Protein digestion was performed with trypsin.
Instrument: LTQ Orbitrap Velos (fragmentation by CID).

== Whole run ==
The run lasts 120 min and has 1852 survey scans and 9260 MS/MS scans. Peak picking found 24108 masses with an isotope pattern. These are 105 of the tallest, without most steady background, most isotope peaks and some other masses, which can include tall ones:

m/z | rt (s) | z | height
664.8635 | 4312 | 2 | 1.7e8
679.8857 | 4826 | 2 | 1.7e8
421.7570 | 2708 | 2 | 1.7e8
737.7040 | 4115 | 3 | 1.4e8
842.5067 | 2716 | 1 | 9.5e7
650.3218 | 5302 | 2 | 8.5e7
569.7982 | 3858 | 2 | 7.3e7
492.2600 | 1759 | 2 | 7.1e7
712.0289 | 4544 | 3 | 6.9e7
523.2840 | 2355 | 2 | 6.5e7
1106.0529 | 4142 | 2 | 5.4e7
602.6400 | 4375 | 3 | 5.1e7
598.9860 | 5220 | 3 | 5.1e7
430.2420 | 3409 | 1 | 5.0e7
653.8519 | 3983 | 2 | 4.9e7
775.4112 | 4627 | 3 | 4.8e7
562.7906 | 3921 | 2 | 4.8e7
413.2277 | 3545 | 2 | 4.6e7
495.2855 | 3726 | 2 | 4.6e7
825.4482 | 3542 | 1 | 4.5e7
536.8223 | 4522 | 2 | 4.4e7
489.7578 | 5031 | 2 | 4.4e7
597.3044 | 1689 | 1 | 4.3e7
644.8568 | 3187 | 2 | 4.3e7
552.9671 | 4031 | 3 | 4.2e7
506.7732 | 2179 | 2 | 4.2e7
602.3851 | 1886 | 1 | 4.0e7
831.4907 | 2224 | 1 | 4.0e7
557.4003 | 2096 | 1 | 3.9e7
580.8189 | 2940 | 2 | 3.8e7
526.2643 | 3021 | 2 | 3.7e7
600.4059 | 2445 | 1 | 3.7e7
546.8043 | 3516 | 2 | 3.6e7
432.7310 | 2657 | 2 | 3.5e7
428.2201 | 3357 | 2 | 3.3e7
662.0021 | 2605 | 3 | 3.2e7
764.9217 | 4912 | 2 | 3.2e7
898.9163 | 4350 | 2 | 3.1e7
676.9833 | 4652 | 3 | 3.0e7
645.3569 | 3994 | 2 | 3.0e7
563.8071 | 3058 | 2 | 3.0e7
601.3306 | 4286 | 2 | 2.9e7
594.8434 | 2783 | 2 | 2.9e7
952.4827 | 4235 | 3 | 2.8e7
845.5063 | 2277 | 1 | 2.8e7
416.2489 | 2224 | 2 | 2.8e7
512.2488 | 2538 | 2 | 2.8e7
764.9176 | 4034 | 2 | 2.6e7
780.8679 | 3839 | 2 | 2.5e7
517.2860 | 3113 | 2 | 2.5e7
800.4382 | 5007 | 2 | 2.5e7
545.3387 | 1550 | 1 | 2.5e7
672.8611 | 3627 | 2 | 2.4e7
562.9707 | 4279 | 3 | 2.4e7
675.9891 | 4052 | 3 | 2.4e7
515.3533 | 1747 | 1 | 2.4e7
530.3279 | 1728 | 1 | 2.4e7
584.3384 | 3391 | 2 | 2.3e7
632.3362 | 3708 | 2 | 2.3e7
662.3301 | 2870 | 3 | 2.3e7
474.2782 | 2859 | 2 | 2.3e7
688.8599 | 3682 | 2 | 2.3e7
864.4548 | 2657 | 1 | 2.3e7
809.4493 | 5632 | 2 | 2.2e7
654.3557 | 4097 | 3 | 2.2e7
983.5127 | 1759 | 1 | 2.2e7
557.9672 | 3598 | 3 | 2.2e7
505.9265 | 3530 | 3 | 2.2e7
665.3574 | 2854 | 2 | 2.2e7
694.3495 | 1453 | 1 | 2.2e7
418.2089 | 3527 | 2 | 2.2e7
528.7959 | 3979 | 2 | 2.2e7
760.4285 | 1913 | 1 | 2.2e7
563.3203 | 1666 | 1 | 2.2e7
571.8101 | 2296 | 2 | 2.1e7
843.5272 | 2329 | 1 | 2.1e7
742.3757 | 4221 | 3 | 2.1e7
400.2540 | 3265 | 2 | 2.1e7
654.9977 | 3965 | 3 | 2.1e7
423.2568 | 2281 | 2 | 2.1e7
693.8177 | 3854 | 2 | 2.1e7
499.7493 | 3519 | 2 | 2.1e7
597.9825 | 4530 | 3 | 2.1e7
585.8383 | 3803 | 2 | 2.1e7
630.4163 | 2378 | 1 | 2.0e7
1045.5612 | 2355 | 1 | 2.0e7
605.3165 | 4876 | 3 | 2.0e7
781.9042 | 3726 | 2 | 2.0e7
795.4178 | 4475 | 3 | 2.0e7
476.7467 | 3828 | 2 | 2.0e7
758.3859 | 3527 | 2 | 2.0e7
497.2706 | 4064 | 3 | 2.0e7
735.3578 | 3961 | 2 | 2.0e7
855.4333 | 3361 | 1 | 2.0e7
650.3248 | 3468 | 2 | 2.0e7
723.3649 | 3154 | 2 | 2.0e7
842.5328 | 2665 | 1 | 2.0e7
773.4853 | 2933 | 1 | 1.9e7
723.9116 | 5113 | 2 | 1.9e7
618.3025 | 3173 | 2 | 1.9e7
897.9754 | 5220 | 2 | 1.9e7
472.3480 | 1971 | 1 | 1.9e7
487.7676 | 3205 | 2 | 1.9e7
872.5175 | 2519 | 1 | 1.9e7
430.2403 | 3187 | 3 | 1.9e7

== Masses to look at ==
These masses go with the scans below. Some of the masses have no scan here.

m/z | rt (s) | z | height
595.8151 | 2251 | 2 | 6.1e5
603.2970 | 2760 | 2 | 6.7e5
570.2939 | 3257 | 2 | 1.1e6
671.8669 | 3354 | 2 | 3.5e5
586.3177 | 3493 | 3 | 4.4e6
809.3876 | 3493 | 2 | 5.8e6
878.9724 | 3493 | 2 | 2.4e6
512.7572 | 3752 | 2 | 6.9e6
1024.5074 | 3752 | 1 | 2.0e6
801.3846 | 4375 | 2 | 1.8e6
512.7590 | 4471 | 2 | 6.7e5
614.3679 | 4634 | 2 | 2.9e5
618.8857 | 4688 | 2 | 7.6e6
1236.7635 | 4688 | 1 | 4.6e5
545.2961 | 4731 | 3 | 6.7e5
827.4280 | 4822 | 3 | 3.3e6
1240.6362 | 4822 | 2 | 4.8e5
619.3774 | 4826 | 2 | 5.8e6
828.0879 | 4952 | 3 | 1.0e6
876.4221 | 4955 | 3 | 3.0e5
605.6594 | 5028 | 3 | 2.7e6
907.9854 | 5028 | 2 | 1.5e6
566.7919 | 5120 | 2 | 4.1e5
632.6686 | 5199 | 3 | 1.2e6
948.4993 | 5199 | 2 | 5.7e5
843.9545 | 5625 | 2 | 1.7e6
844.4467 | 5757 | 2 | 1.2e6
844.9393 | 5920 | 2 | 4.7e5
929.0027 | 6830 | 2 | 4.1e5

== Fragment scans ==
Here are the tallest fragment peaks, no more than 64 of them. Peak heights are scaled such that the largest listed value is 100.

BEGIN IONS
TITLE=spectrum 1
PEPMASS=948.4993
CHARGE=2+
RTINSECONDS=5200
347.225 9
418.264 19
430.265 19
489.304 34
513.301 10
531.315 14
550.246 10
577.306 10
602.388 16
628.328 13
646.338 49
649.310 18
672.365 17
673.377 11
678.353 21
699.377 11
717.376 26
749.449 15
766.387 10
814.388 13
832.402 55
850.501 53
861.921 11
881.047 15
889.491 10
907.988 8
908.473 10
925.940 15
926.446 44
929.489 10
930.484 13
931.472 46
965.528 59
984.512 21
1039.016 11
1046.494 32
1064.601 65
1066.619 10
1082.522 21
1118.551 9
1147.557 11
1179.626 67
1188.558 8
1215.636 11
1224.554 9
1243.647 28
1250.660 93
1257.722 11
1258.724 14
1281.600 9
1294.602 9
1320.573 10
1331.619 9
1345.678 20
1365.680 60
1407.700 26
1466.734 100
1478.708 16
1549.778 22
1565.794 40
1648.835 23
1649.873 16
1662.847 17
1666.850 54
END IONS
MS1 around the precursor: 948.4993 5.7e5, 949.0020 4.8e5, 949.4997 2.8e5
Matched peaks:
- y3, 347.225
- y4, 418.264
- y5, 489.304
- y6, 602.388
- y7, 749.449
- y8, 850.501
- y9, 965.528
- y10, 1064.601
- y11, 1179.626
- y12, 1250.660
- y13, 1365.680
- y14, 1466.734
- y15, 1565.794
- y16, 1666.850
- b4, 430.265
- b5, 531.315
- b6, 646.338
- b7, 717.376
- b8, 832.402
- b9, 931.472
- b10, 1046.494
- b11, 1147.557
- b12, 1294.602
- b13, 1407.700
- b14, 1478.708
- b15, 1549.778
- b16, 1662.847
- y16-H2O, 1648.835
- b5-H2O, 513.301
- b6-H2O, 628.328
- b7-H2O, 699.377
- b8-H2O, 814.388
- b15-H2O++, 766.387
Candidates:
- TKTVTDADVDTFIAALSK, 99%

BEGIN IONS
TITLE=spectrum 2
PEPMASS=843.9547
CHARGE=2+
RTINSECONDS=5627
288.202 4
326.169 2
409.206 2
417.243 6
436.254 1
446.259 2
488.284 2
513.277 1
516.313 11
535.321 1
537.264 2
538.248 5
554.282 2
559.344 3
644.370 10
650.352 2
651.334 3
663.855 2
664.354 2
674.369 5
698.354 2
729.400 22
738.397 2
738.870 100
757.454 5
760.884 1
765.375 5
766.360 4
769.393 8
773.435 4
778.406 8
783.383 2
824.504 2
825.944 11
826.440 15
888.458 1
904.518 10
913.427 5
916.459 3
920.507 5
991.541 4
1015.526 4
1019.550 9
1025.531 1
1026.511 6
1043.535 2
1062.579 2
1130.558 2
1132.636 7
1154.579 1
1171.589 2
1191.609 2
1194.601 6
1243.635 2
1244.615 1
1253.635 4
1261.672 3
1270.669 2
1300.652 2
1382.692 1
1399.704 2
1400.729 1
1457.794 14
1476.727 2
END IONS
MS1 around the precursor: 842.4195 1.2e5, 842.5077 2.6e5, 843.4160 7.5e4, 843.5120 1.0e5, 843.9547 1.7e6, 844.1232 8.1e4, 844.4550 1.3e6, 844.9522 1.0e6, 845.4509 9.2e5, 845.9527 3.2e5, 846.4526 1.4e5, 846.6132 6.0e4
Matched peaks:
- y2, 288.202
- y3, 417.243
- y4, 516.313
- y5, 644.370
- y6, 757.454
- y7, 904.518
- y8, 1019.550
- y9, 1132.636
- y10, 1261.672
- y12, 1457.794
- y12++, 729.400
- b7, 783.383
- b9, 1043.535
- b10, 1171.589
- b11, 1270.669
- b12, 1399.704
- b13++, 778.406
- b4-NH3, 409.206
- b5-H2O, 537.264
- b5-NH3, 538.248
- b6-H2O, 650.352
- b6-NH3, 651.334
- b7-H2O, 765.375
- b7-NH3, 766.360
- b8-NH3, 913.427
- b9-H2O, 1025.531
- b9-NH3, 1026.511
- b11-NH3, 1253.635
- b13-H2O++, 769.393
- int PVE, 326.169
- int FLQV, 488.284
- int QVER, 513.277
- int PVELD, 554.282
Candidates:
- QTPVELDFLQVERL, 99%

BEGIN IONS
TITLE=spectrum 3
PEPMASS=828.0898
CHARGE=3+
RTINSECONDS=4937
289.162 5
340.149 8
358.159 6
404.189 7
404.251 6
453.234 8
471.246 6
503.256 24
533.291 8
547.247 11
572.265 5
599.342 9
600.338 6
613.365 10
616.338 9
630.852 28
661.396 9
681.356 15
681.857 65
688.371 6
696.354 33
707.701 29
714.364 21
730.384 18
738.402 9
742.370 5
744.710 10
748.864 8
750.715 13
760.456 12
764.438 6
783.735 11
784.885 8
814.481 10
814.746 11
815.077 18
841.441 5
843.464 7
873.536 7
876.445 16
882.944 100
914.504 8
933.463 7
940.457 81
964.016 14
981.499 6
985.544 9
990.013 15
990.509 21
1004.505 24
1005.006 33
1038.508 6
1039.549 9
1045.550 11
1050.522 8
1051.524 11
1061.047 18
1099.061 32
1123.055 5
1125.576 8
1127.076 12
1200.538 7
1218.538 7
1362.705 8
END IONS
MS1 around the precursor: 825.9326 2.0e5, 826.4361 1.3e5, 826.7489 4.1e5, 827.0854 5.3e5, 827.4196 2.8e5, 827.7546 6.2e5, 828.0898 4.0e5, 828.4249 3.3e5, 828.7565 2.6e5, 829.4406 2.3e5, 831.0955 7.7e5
Matched peaks:
- y2, 289.162
- y3, 404.189
- y4, 503.256
- y5, 616.338
- y6, 730.384
- y7, 843.464
- y8, 914.504
- y9, 985.544
- y14++, 764.438
- y18++, 964.016
- y19++, 1045.550
- y20++, 1127.076
- b13++, 748.864
- b16++, 876.445
- b17++, 933.463
- b18++, 990.013
- b19++, 1039.549
- b18-NH3++, 981.499
- b18++ 13C, 990.509
Candidates:
- LDYYGN(+0.98)QVSLDKVAALNIVDNR selected as M+1, 70%
- LDYYGNQ(+0.98)VSLDKVAALNIVDNR selected as M+1, 15%

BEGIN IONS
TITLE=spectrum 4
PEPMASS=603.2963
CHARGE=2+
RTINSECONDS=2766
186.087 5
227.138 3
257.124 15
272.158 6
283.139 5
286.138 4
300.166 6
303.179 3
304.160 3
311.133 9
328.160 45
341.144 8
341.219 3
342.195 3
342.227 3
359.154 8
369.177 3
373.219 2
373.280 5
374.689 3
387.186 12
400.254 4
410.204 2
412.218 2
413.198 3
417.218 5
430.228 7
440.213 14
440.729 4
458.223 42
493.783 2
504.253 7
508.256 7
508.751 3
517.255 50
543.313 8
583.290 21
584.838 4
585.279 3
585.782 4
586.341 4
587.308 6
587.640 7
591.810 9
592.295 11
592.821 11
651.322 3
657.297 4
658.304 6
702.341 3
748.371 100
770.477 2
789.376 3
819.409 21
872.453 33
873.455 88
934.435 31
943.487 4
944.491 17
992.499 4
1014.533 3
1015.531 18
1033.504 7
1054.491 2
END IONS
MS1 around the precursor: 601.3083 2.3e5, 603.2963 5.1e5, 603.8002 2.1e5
Matched peaks:
- y2, 303.179
- y3, 417.218
- y4, 504.253
- y5, 651.322
- y6, 748.371
- y6++, 374.689
- y7, 819.409
- y7++, 410.204
- y8, 934.435
- y9, 1033.504
- y9++, 517.255
- b3, 272.158
- b4, 387.186
- b5, 458.223
- b7, 702.341
- b8, 789.376
- b4-H2O, 369.177
- b5-H2O, 440.213
- a5, 430.228
- int AVD, 286.138
Candidates:
- TAVDAPFSNQR, 99%

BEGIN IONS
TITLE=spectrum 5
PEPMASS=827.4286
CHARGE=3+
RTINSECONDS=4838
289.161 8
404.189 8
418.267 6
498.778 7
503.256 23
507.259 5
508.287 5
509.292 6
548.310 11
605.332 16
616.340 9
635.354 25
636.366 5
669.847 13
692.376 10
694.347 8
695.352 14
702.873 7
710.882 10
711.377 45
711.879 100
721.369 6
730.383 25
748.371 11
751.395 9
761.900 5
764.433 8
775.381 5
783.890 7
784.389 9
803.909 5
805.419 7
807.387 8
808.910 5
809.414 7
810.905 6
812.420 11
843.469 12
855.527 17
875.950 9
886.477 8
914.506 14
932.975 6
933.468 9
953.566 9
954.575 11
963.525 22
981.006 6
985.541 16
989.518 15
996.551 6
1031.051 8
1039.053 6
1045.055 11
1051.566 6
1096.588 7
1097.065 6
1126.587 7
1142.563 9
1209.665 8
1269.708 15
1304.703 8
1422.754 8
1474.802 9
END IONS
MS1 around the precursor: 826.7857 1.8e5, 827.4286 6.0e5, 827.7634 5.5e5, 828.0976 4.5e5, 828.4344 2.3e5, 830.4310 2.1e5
Matched peaks:
- y2, 289.161
- y3, 404.189
- y4, 503.256
- y5, 616.340
- y6, 730.383
- y7, 843.469
- y8, 914.506
- y9, 985.541
- y14++, 764.433
- y18++, 963.525
- y19++, 1045.055
- y20++, 1126.587
- y20+++, 751.395
- b13++, 748.371
- b14++, 783.890
- b16++, 875.950
- b17++, 932.975
- b18++, 989.518
- b19++, 1039.053
- b14-NH3++, 775.381
- b15-NH3++, 810.905
- b18-NH3++, 981.006
- b14++ 13C, 784.389
Candidates:
- LDYYGNQVSLDKVAALNIVDNR, 99%

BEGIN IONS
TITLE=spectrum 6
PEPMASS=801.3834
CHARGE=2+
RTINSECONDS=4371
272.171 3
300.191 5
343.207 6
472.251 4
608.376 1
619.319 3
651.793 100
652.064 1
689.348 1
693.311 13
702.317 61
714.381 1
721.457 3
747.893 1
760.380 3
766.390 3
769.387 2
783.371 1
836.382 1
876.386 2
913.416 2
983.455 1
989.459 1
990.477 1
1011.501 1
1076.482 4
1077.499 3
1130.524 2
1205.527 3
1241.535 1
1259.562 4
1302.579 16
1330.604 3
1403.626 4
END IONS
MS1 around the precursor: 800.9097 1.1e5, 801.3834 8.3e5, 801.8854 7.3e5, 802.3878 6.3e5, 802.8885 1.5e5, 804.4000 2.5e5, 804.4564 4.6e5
Matched peaks:
- y2, 272.171
- y3, 343.207
- y4, 472.251
- y5, 619.319
- y6, 766.390
- y7, 913.416
- y8, 1076.482
- y9, 1205.527
- y10, 1302.579
- y10++, 651.793
- y11, 1403.626
- y11++, 702.317
- b3, 300.191
- b6, 689.348
- b7, 836.382
- b8, 983.455
- b9, 1130.524
- b10, 1259.562
- b11, 1330.604
- y11-H2O++, 693.311
- precursor-CH4SO++, 769.387
Candidates:
- VVTPEYM(+15.99)FFEAPR, 99%

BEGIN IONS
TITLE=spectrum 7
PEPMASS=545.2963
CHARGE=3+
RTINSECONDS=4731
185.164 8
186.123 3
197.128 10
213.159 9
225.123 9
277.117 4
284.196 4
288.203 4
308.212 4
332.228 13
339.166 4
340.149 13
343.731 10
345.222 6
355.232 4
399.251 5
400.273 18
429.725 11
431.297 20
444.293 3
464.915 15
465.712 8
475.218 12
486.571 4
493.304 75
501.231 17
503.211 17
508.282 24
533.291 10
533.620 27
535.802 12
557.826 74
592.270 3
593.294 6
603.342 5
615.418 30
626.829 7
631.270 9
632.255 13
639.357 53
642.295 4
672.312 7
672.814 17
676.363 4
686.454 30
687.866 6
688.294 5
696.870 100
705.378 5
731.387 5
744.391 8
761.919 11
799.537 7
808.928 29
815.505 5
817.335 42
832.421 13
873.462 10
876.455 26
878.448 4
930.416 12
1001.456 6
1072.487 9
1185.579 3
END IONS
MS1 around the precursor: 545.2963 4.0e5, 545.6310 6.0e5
Matched peaks:
- y3, 332.228
- y4, 431.297
- y6, 615.418
- y6++, 308.212
- y7, 686.454
- y7++, 343.731
- y8, 799.537
- y8++, 400.273
- y10++, 493.304
- y11++, 557.826
- y12++, 639.357
- y13++, 696.870
- y13+++, 464.915
- b14++, 744.391
- y13-H2O++, 687.866
- b2-NH3, 225.123
- b3-H2O, 339.166
- b3-NH3, 340.149
- b4-NH3, 503.211
- b5-H2O, 631.270
- b5-NH3, 632.255
- b6-H2O, 688.294
- b7-H2O, 817.335
- b8-H2O, 930.416
- b9-H2O, 1001.456
- b10-H2O, 1072.487
- b11-H2O, 1185.579
- int IV-CO, 185.164
- int GK, 186.123
- int IV, 213.159
- int AIV, 284.196
- int AAIV, 355.232
Candidates:
- QLDYEGEIAAIVGKK, 99%

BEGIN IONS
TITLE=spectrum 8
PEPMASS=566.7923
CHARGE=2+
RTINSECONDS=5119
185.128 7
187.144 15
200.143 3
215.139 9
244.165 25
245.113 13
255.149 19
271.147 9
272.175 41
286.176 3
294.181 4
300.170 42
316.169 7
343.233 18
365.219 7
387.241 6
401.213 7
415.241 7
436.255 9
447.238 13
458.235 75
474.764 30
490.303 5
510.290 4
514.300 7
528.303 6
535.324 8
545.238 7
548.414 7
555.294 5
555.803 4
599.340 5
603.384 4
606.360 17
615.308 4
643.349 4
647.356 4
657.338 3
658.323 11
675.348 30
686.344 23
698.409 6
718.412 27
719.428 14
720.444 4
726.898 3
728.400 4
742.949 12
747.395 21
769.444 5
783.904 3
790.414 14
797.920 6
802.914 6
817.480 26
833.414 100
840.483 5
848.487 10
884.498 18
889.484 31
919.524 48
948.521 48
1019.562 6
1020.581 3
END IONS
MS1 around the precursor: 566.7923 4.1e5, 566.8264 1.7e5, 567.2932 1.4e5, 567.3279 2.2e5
Matched peaks:
- y4, 458.235
- y6, 686.344
- y7, 833.414
- b2, 300.170
- b3, 447.238
- b5, 675.348
- b5-H2O, 657.338
- a2, 272.175
- a5, 647.356
Candidates:
- WLFDIPADR, 35%
- other, 65%

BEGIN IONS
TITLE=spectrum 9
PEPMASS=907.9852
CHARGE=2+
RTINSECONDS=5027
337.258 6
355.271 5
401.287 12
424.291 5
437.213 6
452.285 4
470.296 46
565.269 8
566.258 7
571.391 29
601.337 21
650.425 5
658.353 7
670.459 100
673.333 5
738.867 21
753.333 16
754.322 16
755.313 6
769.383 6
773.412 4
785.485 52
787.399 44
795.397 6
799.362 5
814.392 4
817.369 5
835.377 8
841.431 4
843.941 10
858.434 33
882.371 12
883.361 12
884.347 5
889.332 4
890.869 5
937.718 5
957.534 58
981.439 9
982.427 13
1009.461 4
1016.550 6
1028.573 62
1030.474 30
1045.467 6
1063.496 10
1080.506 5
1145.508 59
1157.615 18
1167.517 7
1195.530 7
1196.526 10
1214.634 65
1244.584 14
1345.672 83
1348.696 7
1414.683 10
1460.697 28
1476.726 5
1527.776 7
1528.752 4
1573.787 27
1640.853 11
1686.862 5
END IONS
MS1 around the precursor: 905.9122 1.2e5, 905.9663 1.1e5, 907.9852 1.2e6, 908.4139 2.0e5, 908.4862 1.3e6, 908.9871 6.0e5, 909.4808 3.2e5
Matched peaks:
- y3, 401.287
- y5, 571.391
- y6, 670.459
- y7, 785.485
- y9, 957.534
- y10, 1028.573
- y11, 1157.615
- y12, 1214.634
- y13, 1345.672
- y13++, 673.333
- y14, 1460.697
- y15, 1573.787
- y16, 1686.862
- y16++, 843.941
- b3, 355.271
- b4, 470.296
- b5, 601.337
- b6, 658.353
- b7, 787.399
- b8, 858.434
- b10, 1030.474
- b11, 1145.508
- b12, 1244.584
- b14, 1414.683
- b15, 1527.776
- b16, 1640.853
- b3-H2O, 337.258
- b4-H2O, 452.285
- b7-H2O, 769.383
Candidates:
- KILDMGQ(+0.98)AGDN(+0.98)VGLLLR, 99%

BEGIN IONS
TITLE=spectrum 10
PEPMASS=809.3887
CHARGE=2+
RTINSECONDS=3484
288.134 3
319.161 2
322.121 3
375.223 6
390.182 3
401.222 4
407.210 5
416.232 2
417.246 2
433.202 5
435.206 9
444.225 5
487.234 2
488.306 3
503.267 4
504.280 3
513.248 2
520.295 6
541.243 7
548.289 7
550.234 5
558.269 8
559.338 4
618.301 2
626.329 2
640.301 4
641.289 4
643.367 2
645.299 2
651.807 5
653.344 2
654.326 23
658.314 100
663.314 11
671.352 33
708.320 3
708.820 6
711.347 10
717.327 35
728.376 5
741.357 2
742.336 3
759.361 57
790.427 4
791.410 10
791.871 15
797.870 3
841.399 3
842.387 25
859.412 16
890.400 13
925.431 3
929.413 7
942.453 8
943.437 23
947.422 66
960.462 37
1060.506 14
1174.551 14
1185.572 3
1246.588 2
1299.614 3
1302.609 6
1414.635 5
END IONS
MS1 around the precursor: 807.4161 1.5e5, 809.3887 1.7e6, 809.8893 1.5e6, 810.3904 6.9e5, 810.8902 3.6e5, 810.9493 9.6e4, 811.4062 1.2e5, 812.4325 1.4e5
Matched peaks:
- y3, 319.161
- y4, 433.202
- y6, 658.314
- y7, 759.361
- y8, 890.400
- y9, 947.422
- y10, 1060.506
- y11, 1174.551
- y13, 1302.609
- y13++, 651.807
- y14++, 717.327
- b5, 444.225
- b6, 558.269
- b7, 671.352
- b8, 728.376
- b9, 859.412
- b10, 960.462
- b12, 1185.572
- b13, 1299.614
- b14, 1414.635
- y6-H2O, 640.301
- y6-NH3, 641.289
- y7-H2O, 741.357
- y7-NH3, 742.336
- y9-H2O, 929.413
- y14-H2O++, 708.320
- y14-NH3++, 708.820
- b6-NH3, 541.243
- b7-H2O, 653.344
- b7-NH3, 654.326
- b8-NH3, 711.347
- b9-H2O, 841.399
- b9-NH3, 842.387
- b10-H2O, 942.453
- b10-NH3, 943.437
- a5, 416.232
Candidates:
- AIMGANLGMTPQNDGK, 99%

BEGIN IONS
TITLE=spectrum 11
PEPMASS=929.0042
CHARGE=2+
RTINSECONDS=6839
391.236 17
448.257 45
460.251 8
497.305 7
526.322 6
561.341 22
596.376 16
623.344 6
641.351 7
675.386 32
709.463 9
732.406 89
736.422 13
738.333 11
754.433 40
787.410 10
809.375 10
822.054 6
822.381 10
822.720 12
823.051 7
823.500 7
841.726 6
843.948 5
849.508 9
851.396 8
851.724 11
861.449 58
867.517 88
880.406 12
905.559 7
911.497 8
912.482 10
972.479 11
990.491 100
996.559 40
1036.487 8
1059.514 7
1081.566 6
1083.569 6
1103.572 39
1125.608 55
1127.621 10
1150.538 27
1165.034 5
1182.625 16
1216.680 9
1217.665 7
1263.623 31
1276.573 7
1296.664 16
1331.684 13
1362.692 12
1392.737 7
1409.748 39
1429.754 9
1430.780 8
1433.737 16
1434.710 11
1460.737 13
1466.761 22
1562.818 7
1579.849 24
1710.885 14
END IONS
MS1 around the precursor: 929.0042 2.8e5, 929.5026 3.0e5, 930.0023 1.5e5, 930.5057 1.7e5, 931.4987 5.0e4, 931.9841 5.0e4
Matched peaks:
- y3, 391.236
- y4, 448.257
- y5, 561.341
- y6, 675.386
- y7, 732.406
- y8, 861.449
- y9, 990.491
- y10, 1103.572
- y12, 1331.684
- y13, 1460.737
- y14++, 787.410
- y15++, 843.948
- b5, 526.322
- b6, 641.351
- b7, 754.433
- b8, 867.517
- b9, 996.559
- b10, 1125.608
- b11, 1182.625
- b12, 1296.664
- b13, 1409.748
- b14, 1466.761
- b15, 1579.849
- b16, 1710.885
- y9-H2O, 972.479
- b6-H2O, 623.344
- b7-H2O, 736.422
- b8-H2O, 849.508
- b15-NH3, 1562.818
Candidates:
- GLLLEDLIEEGNLGLMK, 99%

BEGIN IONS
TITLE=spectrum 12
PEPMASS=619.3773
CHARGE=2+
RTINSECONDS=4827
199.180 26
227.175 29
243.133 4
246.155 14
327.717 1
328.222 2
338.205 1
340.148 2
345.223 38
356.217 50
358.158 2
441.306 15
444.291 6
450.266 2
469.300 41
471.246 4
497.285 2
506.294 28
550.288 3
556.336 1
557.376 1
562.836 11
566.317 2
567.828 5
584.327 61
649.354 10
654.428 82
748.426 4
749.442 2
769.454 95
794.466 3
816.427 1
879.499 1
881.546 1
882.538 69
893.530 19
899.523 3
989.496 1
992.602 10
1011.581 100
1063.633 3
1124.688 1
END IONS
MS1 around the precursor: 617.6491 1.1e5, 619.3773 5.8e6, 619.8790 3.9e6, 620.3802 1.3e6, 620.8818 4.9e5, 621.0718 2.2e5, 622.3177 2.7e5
Matched peaks:
- y2, 246.155
- y3, 345.223
- y4, 444.291
- y5, 557.376
- y6, 654.428
- y6++, 327.717
- y7, 769.454
- y8, 882.538
- y9, 1011.581
- y9++, 506.294
- y10++, 562.836
- b2, 227.175
- b3, 356.217
- b4, 469.300
- b5, 584.327
- b7, 794.466
- b8, 893.530
- b9, 992.602
- b10, 1063.633
- y9-H2O++, 497.285
- b3-H2O, 338.205
- b5-H2O, 566.317
- a2, 199.180
- a3, 328.222
- a4, 441.306
- a5, 556.336
- int LE, 243.133
- int EIN(+0.98)-H2O, 340.148
- int EIN(+0.98), 358.158
- int LEIN(+0.98), 471.246
Candidates:
- LLEIN(+0.98)PLVVAR, 99%

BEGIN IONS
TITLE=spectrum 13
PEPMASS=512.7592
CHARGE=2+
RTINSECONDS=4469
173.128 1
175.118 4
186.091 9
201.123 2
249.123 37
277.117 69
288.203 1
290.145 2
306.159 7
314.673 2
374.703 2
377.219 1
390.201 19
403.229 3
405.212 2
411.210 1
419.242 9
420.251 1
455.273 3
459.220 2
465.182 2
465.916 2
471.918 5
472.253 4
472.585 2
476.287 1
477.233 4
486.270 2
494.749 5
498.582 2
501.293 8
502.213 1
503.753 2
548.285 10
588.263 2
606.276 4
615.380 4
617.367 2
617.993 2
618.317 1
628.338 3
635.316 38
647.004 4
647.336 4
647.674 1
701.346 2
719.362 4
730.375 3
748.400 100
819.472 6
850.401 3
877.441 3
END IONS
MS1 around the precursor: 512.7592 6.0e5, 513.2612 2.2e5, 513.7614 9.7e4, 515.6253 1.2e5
Matched peaks:
- y1, 175.118
- y2, 306.159
- y3, 419.242
- y4, 548.285
- y5, 635.316
- y6, 748.400
- y6++, 374.703
- y7, 877.441
- b2, 277.117
- b3, 390.201
- b4, 477.233
- b5, 606.276
- b6, 719.362
- b7, 850.401
- b4-H2O, 459.220
- b5-H2O, 588.263
- b6-H2O, 701.346
- a2, 249.123
- precursor-H2O++, 503.753
- int LS-CO, 173.128
- int LS, 201.123
Candidates:
- FELSEIMR, 99%

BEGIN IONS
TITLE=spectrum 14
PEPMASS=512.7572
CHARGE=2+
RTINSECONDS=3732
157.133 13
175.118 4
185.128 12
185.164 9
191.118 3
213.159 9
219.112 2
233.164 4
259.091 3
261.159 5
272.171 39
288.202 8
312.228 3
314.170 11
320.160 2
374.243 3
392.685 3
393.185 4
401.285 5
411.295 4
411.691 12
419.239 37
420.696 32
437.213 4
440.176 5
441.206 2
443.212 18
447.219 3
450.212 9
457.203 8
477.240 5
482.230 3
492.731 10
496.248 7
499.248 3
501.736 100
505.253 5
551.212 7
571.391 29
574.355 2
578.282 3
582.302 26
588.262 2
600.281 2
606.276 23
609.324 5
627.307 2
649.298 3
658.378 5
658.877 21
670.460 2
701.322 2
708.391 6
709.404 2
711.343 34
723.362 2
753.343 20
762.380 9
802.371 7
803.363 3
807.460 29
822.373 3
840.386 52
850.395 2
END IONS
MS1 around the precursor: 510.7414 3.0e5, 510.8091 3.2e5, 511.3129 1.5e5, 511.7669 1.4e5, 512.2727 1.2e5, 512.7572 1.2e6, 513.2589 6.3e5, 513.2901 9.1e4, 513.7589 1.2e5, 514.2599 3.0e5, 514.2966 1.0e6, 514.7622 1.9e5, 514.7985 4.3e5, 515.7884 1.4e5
Matched peaks:
- y1, 175.118
- y2, 272.171
- y3, 419.239
- y4, 582.302
- y5, 711.343
- y6, 840.386
- y6++, 420.696
- y7++, 477.240
- b2, 185.128
- b3, 314.170
- b4, 443.212
- b5, 606.276
- b6, 753.343
- b7, 850.395
- y6-H2O, 822.373
- y6-H2O++, 411.691
- b5-H2O, 588.262
- a2, 157.133
- a5, 578.282
- int EE, 259.091
Candidates:
- ALEEYFPR, 99%

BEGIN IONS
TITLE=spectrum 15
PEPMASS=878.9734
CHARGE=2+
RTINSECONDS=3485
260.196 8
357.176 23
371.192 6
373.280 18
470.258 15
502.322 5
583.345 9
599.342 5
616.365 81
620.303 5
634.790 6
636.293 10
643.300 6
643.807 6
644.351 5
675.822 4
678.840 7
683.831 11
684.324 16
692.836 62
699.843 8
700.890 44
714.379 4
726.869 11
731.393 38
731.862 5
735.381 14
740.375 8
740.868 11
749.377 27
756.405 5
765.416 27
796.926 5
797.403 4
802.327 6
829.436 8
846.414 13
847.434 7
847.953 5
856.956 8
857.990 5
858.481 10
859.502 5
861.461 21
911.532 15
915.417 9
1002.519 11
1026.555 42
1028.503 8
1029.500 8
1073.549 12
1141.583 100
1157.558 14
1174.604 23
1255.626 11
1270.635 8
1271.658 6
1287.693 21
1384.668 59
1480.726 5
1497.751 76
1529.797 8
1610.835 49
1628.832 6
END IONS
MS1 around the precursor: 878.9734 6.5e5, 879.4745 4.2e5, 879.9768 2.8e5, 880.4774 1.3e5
Matched peaks:
- y2, 260.196
- y3, 373.280
- y4, 502.322
- y5, 616.365
- y6, 731.393
- y7, 846.414
- y8, 1002.519
- y9, 1073.549
- y10, 1174.604
- y11, 1287.693
- y11++, 644.351
- y12++, 700.890
- y13++, 765.416
- y14++, 829.436
- b3, 357.176
- b4, 470.258
- b5, 583.345
- b8, 911.532
- b9, 1026.555
- b10, 1141.583
- b11, 1255.626
- b12, 1384.668
- b12++, 692.836
- b13, 1497.751
- b13++, 749.377
- b14, 1610.835
- y5-NH3, 599.342
- y13-H2O++, 756.405
- b12-H2O++, 683.831
- b12-NH3++, 684.324
- b13-NH3, 1480.726
- b13-H2O++, 740.375
- b13-NH3++, 740.868
- b14-NH3++, 797.403
- int QEI, 371.192
Candidates:
- VQEILTARDDNEILK, 99%

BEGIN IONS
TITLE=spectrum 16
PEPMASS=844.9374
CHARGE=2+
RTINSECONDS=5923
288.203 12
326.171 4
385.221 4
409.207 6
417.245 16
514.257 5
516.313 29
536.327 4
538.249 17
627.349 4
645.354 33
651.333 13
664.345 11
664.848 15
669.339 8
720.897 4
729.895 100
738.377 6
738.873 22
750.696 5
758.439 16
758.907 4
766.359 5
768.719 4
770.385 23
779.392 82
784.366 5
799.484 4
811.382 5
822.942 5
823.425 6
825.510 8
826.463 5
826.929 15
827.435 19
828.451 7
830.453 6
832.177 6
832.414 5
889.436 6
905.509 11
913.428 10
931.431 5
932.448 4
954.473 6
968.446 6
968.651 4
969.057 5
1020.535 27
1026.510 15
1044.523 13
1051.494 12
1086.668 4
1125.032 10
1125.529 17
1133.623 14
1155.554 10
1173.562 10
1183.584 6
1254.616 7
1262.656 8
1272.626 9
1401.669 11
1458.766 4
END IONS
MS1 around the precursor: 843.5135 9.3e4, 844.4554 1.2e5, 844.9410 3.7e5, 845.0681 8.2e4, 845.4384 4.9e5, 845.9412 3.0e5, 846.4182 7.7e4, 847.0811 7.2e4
Relative to scan 2, the neutral mass is about 1.97 Da heavier. The peaks in common include that scan's y2, y3 and y4. Moved by the same mass, divided by the ion's charge: that scan's b10 to 1173.562, b11 to 1272.626, b12 to 1401.669, b13++ to 779.392.
Matched peaks:
- y2, 288.203
- y3, 417.245
- y4, 516.313
- y5, 645.354
- y6, 758.439
- y7, 905.509
- y8, 1020.535
- y9, 1133.623
- y10, 1262.656
- y12, 1458.766
- y12++, 729.895
- b6, 669.339
- b7, 784.366
- b8, 931.431
- b9, 1044.523
- b10, 1173.562
- b11, 1272.626
- b12, 1401.669
- b13++, 779.392
- y5-H2O, 627.349
- b4-H2O, 409.207
- b5-H2O, 538.249
- b6-H2O, 651.333
- b7-H2O, 766.359
- b8-H2O, 913.428
- b9-H2O, 1026.510
- b10-H2O, 1155.554
- b11-H2O, 1254.616
- b13-H2O++, 770.385
- int PVE, 326.171
- int VER, 385.221
- int Q(+0.98)VER, 514.257
Candidates:
- Q(+0.98)TPVELDFLQ(+0.98)VERL, 99%

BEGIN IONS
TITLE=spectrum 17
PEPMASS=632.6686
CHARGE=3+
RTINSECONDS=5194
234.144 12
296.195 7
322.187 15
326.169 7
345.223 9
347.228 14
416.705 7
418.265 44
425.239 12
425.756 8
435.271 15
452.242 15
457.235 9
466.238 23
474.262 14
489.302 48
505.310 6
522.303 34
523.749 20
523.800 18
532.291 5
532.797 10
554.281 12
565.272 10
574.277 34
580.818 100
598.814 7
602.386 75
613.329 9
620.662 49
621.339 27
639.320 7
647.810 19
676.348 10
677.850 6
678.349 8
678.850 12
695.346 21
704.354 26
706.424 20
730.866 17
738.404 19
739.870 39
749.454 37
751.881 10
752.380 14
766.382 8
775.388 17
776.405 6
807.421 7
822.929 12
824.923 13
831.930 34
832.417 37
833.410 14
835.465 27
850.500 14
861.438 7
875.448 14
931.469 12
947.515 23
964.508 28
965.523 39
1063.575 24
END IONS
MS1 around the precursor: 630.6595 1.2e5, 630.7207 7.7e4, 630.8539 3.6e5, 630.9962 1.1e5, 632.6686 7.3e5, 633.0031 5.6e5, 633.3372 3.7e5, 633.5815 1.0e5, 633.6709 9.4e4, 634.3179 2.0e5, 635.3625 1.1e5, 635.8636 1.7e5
Same neutral mass as scan 1, at another charge and at about the same time. Recurring here: scan 1's b9, y3, y4, y5, y6, y7, y8 and y9.
Matched peaks:
- y2, 234.144
- y3, 347.228
- y4, 418.265
- y5, 489.302
- y6, 602.386
- y7, 749.454
- y8, 850.500
- y8++, 425.756
- y9, 965.523
- y10++, 532.797
- b8++, 416.705
- b9, 931.469
- b9++, 466.238
- b10++, 523.749
- b11++, 574.277
- b12++, 647.810
- b13++, 704.354
- b14++, 739.870
- b15++, 775.388
- b16++, 831.930
- b17++, 875.448
- y9-H2O, 947.515
- y9-H2O++, 474.262
- y10-H2O++, 523.800
- y16-H2O++, 824.923
- b9-H2O++, 457.235
- b11-H2O++, 565.272
- b13-H2O++, 695.346
- b14-H2O++, 730.866
- b15-H2O++, 766.382
- b16-H2O++, 822.929
Candidates:
- TKTVTDADVDTFIAALSK, 99%

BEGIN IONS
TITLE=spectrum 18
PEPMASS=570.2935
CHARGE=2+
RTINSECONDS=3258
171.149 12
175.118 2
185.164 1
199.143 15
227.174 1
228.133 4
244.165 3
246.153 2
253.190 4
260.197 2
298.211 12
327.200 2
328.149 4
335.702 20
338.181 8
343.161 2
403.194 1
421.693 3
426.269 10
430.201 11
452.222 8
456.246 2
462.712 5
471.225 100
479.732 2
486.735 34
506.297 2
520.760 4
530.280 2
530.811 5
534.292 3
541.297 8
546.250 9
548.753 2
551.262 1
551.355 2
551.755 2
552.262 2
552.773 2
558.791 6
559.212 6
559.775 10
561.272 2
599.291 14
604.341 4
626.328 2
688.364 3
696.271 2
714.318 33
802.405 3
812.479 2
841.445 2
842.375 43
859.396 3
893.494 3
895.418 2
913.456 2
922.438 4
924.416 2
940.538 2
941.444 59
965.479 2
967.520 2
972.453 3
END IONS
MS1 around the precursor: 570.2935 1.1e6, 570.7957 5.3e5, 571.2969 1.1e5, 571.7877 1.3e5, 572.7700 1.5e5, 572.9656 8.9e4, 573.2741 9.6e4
Matched peaks:
- y1, 175.118
- y2, 338.181
- y3, 452.222
- y4, 599.291
- y5, 714.318
- y6, 842.375
- y6++, 421.693
- y7, 941.444
- y7++, 471.225
- y8++, 520.760
- b2, 199.143
- b3, 298.211
- b4, 426.269
- b5, 541.297
- b6, 688.364
- b7, 802.405
- y7-NH3, 924.416
- y7-NH3++, 462.712
- a2, 171.149
- int VQ, 228.133
- int VVQ, 327.200
- int VQD, 343.161
Candidates:
- VVVQDFNYR, 99%

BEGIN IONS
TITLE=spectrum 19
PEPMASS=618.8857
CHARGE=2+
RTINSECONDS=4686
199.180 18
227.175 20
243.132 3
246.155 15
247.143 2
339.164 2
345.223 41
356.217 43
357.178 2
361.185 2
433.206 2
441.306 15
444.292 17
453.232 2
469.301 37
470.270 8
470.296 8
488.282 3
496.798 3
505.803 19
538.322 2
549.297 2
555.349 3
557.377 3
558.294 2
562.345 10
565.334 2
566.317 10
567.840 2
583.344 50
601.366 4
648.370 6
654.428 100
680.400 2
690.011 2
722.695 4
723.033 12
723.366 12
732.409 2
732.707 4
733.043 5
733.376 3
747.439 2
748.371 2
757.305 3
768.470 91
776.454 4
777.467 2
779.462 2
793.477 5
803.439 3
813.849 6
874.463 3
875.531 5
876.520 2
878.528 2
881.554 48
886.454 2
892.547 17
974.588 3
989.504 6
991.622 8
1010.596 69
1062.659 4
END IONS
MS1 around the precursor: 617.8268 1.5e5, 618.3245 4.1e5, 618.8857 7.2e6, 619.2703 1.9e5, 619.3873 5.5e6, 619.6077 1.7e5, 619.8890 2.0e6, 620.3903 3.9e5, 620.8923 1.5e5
Compared with scan 12, this peptide measures about 0.98 Da lighter. The peaks in common include that scan's b2, b3, b4, y2, y3, y4, y5 and y6. Moved by the same mass: scan 12's b5 to 583.344, b7 to 793.477, b8 to 892.547, b9 to 991.622, b10 to 1062.659.
Matched peaks:
- y2, 246.155
- y3, 345.223
- y4, 444.292
- y5, 557.377
- y6, 654.428
- y7, 768.470
- y8, 881.554
- y9, 1010.596
- y9++, 505.803
- y10++, 562.345
- b2, 227.175
- b3, 356.217
- b4, 469.301
- b5, 583.344
- b6, 680.400
- b7, 793.477
- b8, 892.547
- b9, 991.622
- b10, 1062.659
- y9-H2O++, 496.798
- b5-H2O, 565.334
- b5-NH3, 566.317
- b7-NH3, 776.454
- b9-NH3, 974.588
- a2, 199.180
- a4, 441.306
- a5, 555.349
- int LE, 243.132
- int EIN-H2O, 339.164
- int EIN, 357.178
Candidates:
- LLEINPLVVAR, 99%

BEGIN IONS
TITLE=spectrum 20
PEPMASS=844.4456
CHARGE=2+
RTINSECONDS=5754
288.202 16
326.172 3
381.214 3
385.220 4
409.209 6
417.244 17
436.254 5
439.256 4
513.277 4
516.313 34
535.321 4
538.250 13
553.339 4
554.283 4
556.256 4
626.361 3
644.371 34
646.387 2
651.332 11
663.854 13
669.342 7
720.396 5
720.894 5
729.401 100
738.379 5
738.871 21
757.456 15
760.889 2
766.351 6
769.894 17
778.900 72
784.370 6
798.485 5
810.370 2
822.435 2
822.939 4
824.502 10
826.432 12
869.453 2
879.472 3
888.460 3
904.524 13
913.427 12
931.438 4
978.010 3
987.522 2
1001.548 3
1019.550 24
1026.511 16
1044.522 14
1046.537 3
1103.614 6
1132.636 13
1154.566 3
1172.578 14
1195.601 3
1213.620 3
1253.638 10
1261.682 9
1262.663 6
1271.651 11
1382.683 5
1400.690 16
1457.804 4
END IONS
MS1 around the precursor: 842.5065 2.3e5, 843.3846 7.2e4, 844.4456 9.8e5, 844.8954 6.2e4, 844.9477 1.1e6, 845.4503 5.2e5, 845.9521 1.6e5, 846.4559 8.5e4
Compared with scan 16, the neutral mass is about 0.98 Da lighter. Recurring here: scan 16's b6, b7, b8, b9, y2, y3 and y4. Shifted by that mass, divided by the ion's charge: that scan's b10 to 1172.578, b11 to 1271.651, b12 to 1400.690, b13++ to 778.900, y5 to 644.371.
Matched peaks:
- y2, 288.202
- y3, 417.244
- y4, 516.313
- y5, 644.371
- y6, 757.456
- y7, 904.524
- y8, 1019.550
- y9, 1132.636
- y10, 1261.682
- y12, 1457.804
- y12++, 729.401
- b5, 556.256
- b6, 669.342
- b7, 784.370
- b8, 931.438
- b9, 1044.522
- b10, 1172.578
- b11, 1271.651
- b12, 1400.690
- b13++, 778.900
- y5-H2O, 626.361
- y8-H2O, 1001.548
- y12-H2O++, 720.396
- y12-NH3++, 720.894
- b4-H2O, 409.209
- b5-H2O, 538.250
- b6-H2O, 651.332
- b8-H2O, 913.427
- b9-H2O, 1026.511
- b10-H2O, 1154.566
- b11-H2O, 1253.638
- b12-H2O, 1382.683
- b13-H2O++, 769.894
- int PVE, 326.172
- int VER, 385.220
- int PVEL, 439.256
- int QVER, 513.277
- int PVELD, 554.283
Candidates:
- Q(+0.98)TPVELDFLQVERL, 99%

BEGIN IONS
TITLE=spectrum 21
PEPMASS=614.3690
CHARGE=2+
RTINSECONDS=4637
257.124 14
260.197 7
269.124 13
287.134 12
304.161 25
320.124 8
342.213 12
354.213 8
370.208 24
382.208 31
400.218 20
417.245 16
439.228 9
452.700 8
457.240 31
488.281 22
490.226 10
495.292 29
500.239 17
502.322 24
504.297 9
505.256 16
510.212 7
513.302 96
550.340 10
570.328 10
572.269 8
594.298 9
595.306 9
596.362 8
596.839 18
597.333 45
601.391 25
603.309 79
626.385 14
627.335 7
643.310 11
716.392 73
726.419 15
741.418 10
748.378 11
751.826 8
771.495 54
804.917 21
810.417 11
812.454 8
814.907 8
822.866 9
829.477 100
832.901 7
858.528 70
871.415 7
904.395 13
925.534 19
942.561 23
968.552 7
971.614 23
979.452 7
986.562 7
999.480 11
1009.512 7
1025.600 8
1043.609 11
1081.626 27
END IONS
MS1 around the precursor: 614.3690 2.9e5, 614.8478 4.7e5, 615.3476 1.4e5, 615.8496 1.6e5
Matched peaks:
- y2, 260.197
- y4, 502.322
- y5, 601.391
- y7, 771.495
- y8, 858.528
- y9, 971.614
- y10++, 550.340
- b3, 257.124
- b4, 370.208
- b5, 457.240
- b8, 726.419
- b11, 1081.626
- b5-H2O, 439.228
- a4, 342.213
Candidates:
- AGQISGIVQ(+0.98)LIK, 95%

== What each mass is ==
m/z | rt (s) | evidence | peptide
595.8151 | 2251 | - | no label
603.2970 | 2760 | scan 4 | TAVDAPFSNQR
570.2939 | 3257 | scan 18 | VVVQDFNYR
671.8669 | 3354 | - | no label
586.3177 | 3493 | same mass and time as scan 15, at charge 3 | VQEILTARDDNEILK
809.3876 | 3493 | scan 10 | AIMGANLGMTPQNDGK
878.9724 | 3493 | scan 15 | VQEILTARDDNEILK
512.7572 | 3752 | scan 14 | ALEEYFPR
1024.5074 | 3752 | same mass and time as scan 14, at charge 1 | ALEEYFPR
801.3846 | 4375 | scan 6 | VVTPEYM(+15.99)FFEAPR
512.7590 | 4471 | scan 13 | FELSEIMR
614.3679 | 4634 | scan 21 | AGQISGIVQ(+0.98)LIK
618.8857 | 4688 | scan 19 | LLEINPLVVAR
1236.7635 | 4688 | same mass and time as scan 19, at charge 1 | LLEINPLVVAR
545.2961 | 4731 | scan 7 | QLDYEGEIAAIVGKK
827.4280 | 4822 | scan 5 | LDYYGNQVSLDKVAALNIVDNR
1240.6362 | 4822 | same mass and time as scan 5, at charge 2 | LDYYGNQVSLDKVAALNIVDNR
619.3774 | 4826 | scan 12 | LLEIN(+0.98)PLVVAR
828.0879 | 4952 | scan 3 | LDYYGN(+0.98)QVSLDKVAALNIVDNR selected as M+1 (uncertain)
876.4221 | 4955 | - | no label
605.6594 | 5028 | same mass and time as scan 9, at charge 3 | KILDMGQ(+0.98)AGDN(+0.98)VGLLLR
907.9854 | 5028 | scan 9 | KILDMGQ(+0.98)AGDN(+0.98)VGLLLR
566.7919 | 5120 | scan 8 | WLFDIPADR (only a guess)
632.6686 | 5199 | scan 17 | TKTVTDADVDTFIAALSK
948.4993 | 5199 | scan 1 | TKTVTDADVDTFIAALSK
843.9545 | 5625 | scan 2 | QTPVELDFLQVERL
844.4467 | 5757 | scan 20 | Q(+0.98)TPVELDFLQVERL
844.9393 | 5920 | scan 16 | Q(+0.98)TPVELDFLQ(+0.98)VERL
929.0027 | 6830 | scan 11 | GLLLEDLIEEGNLGLMK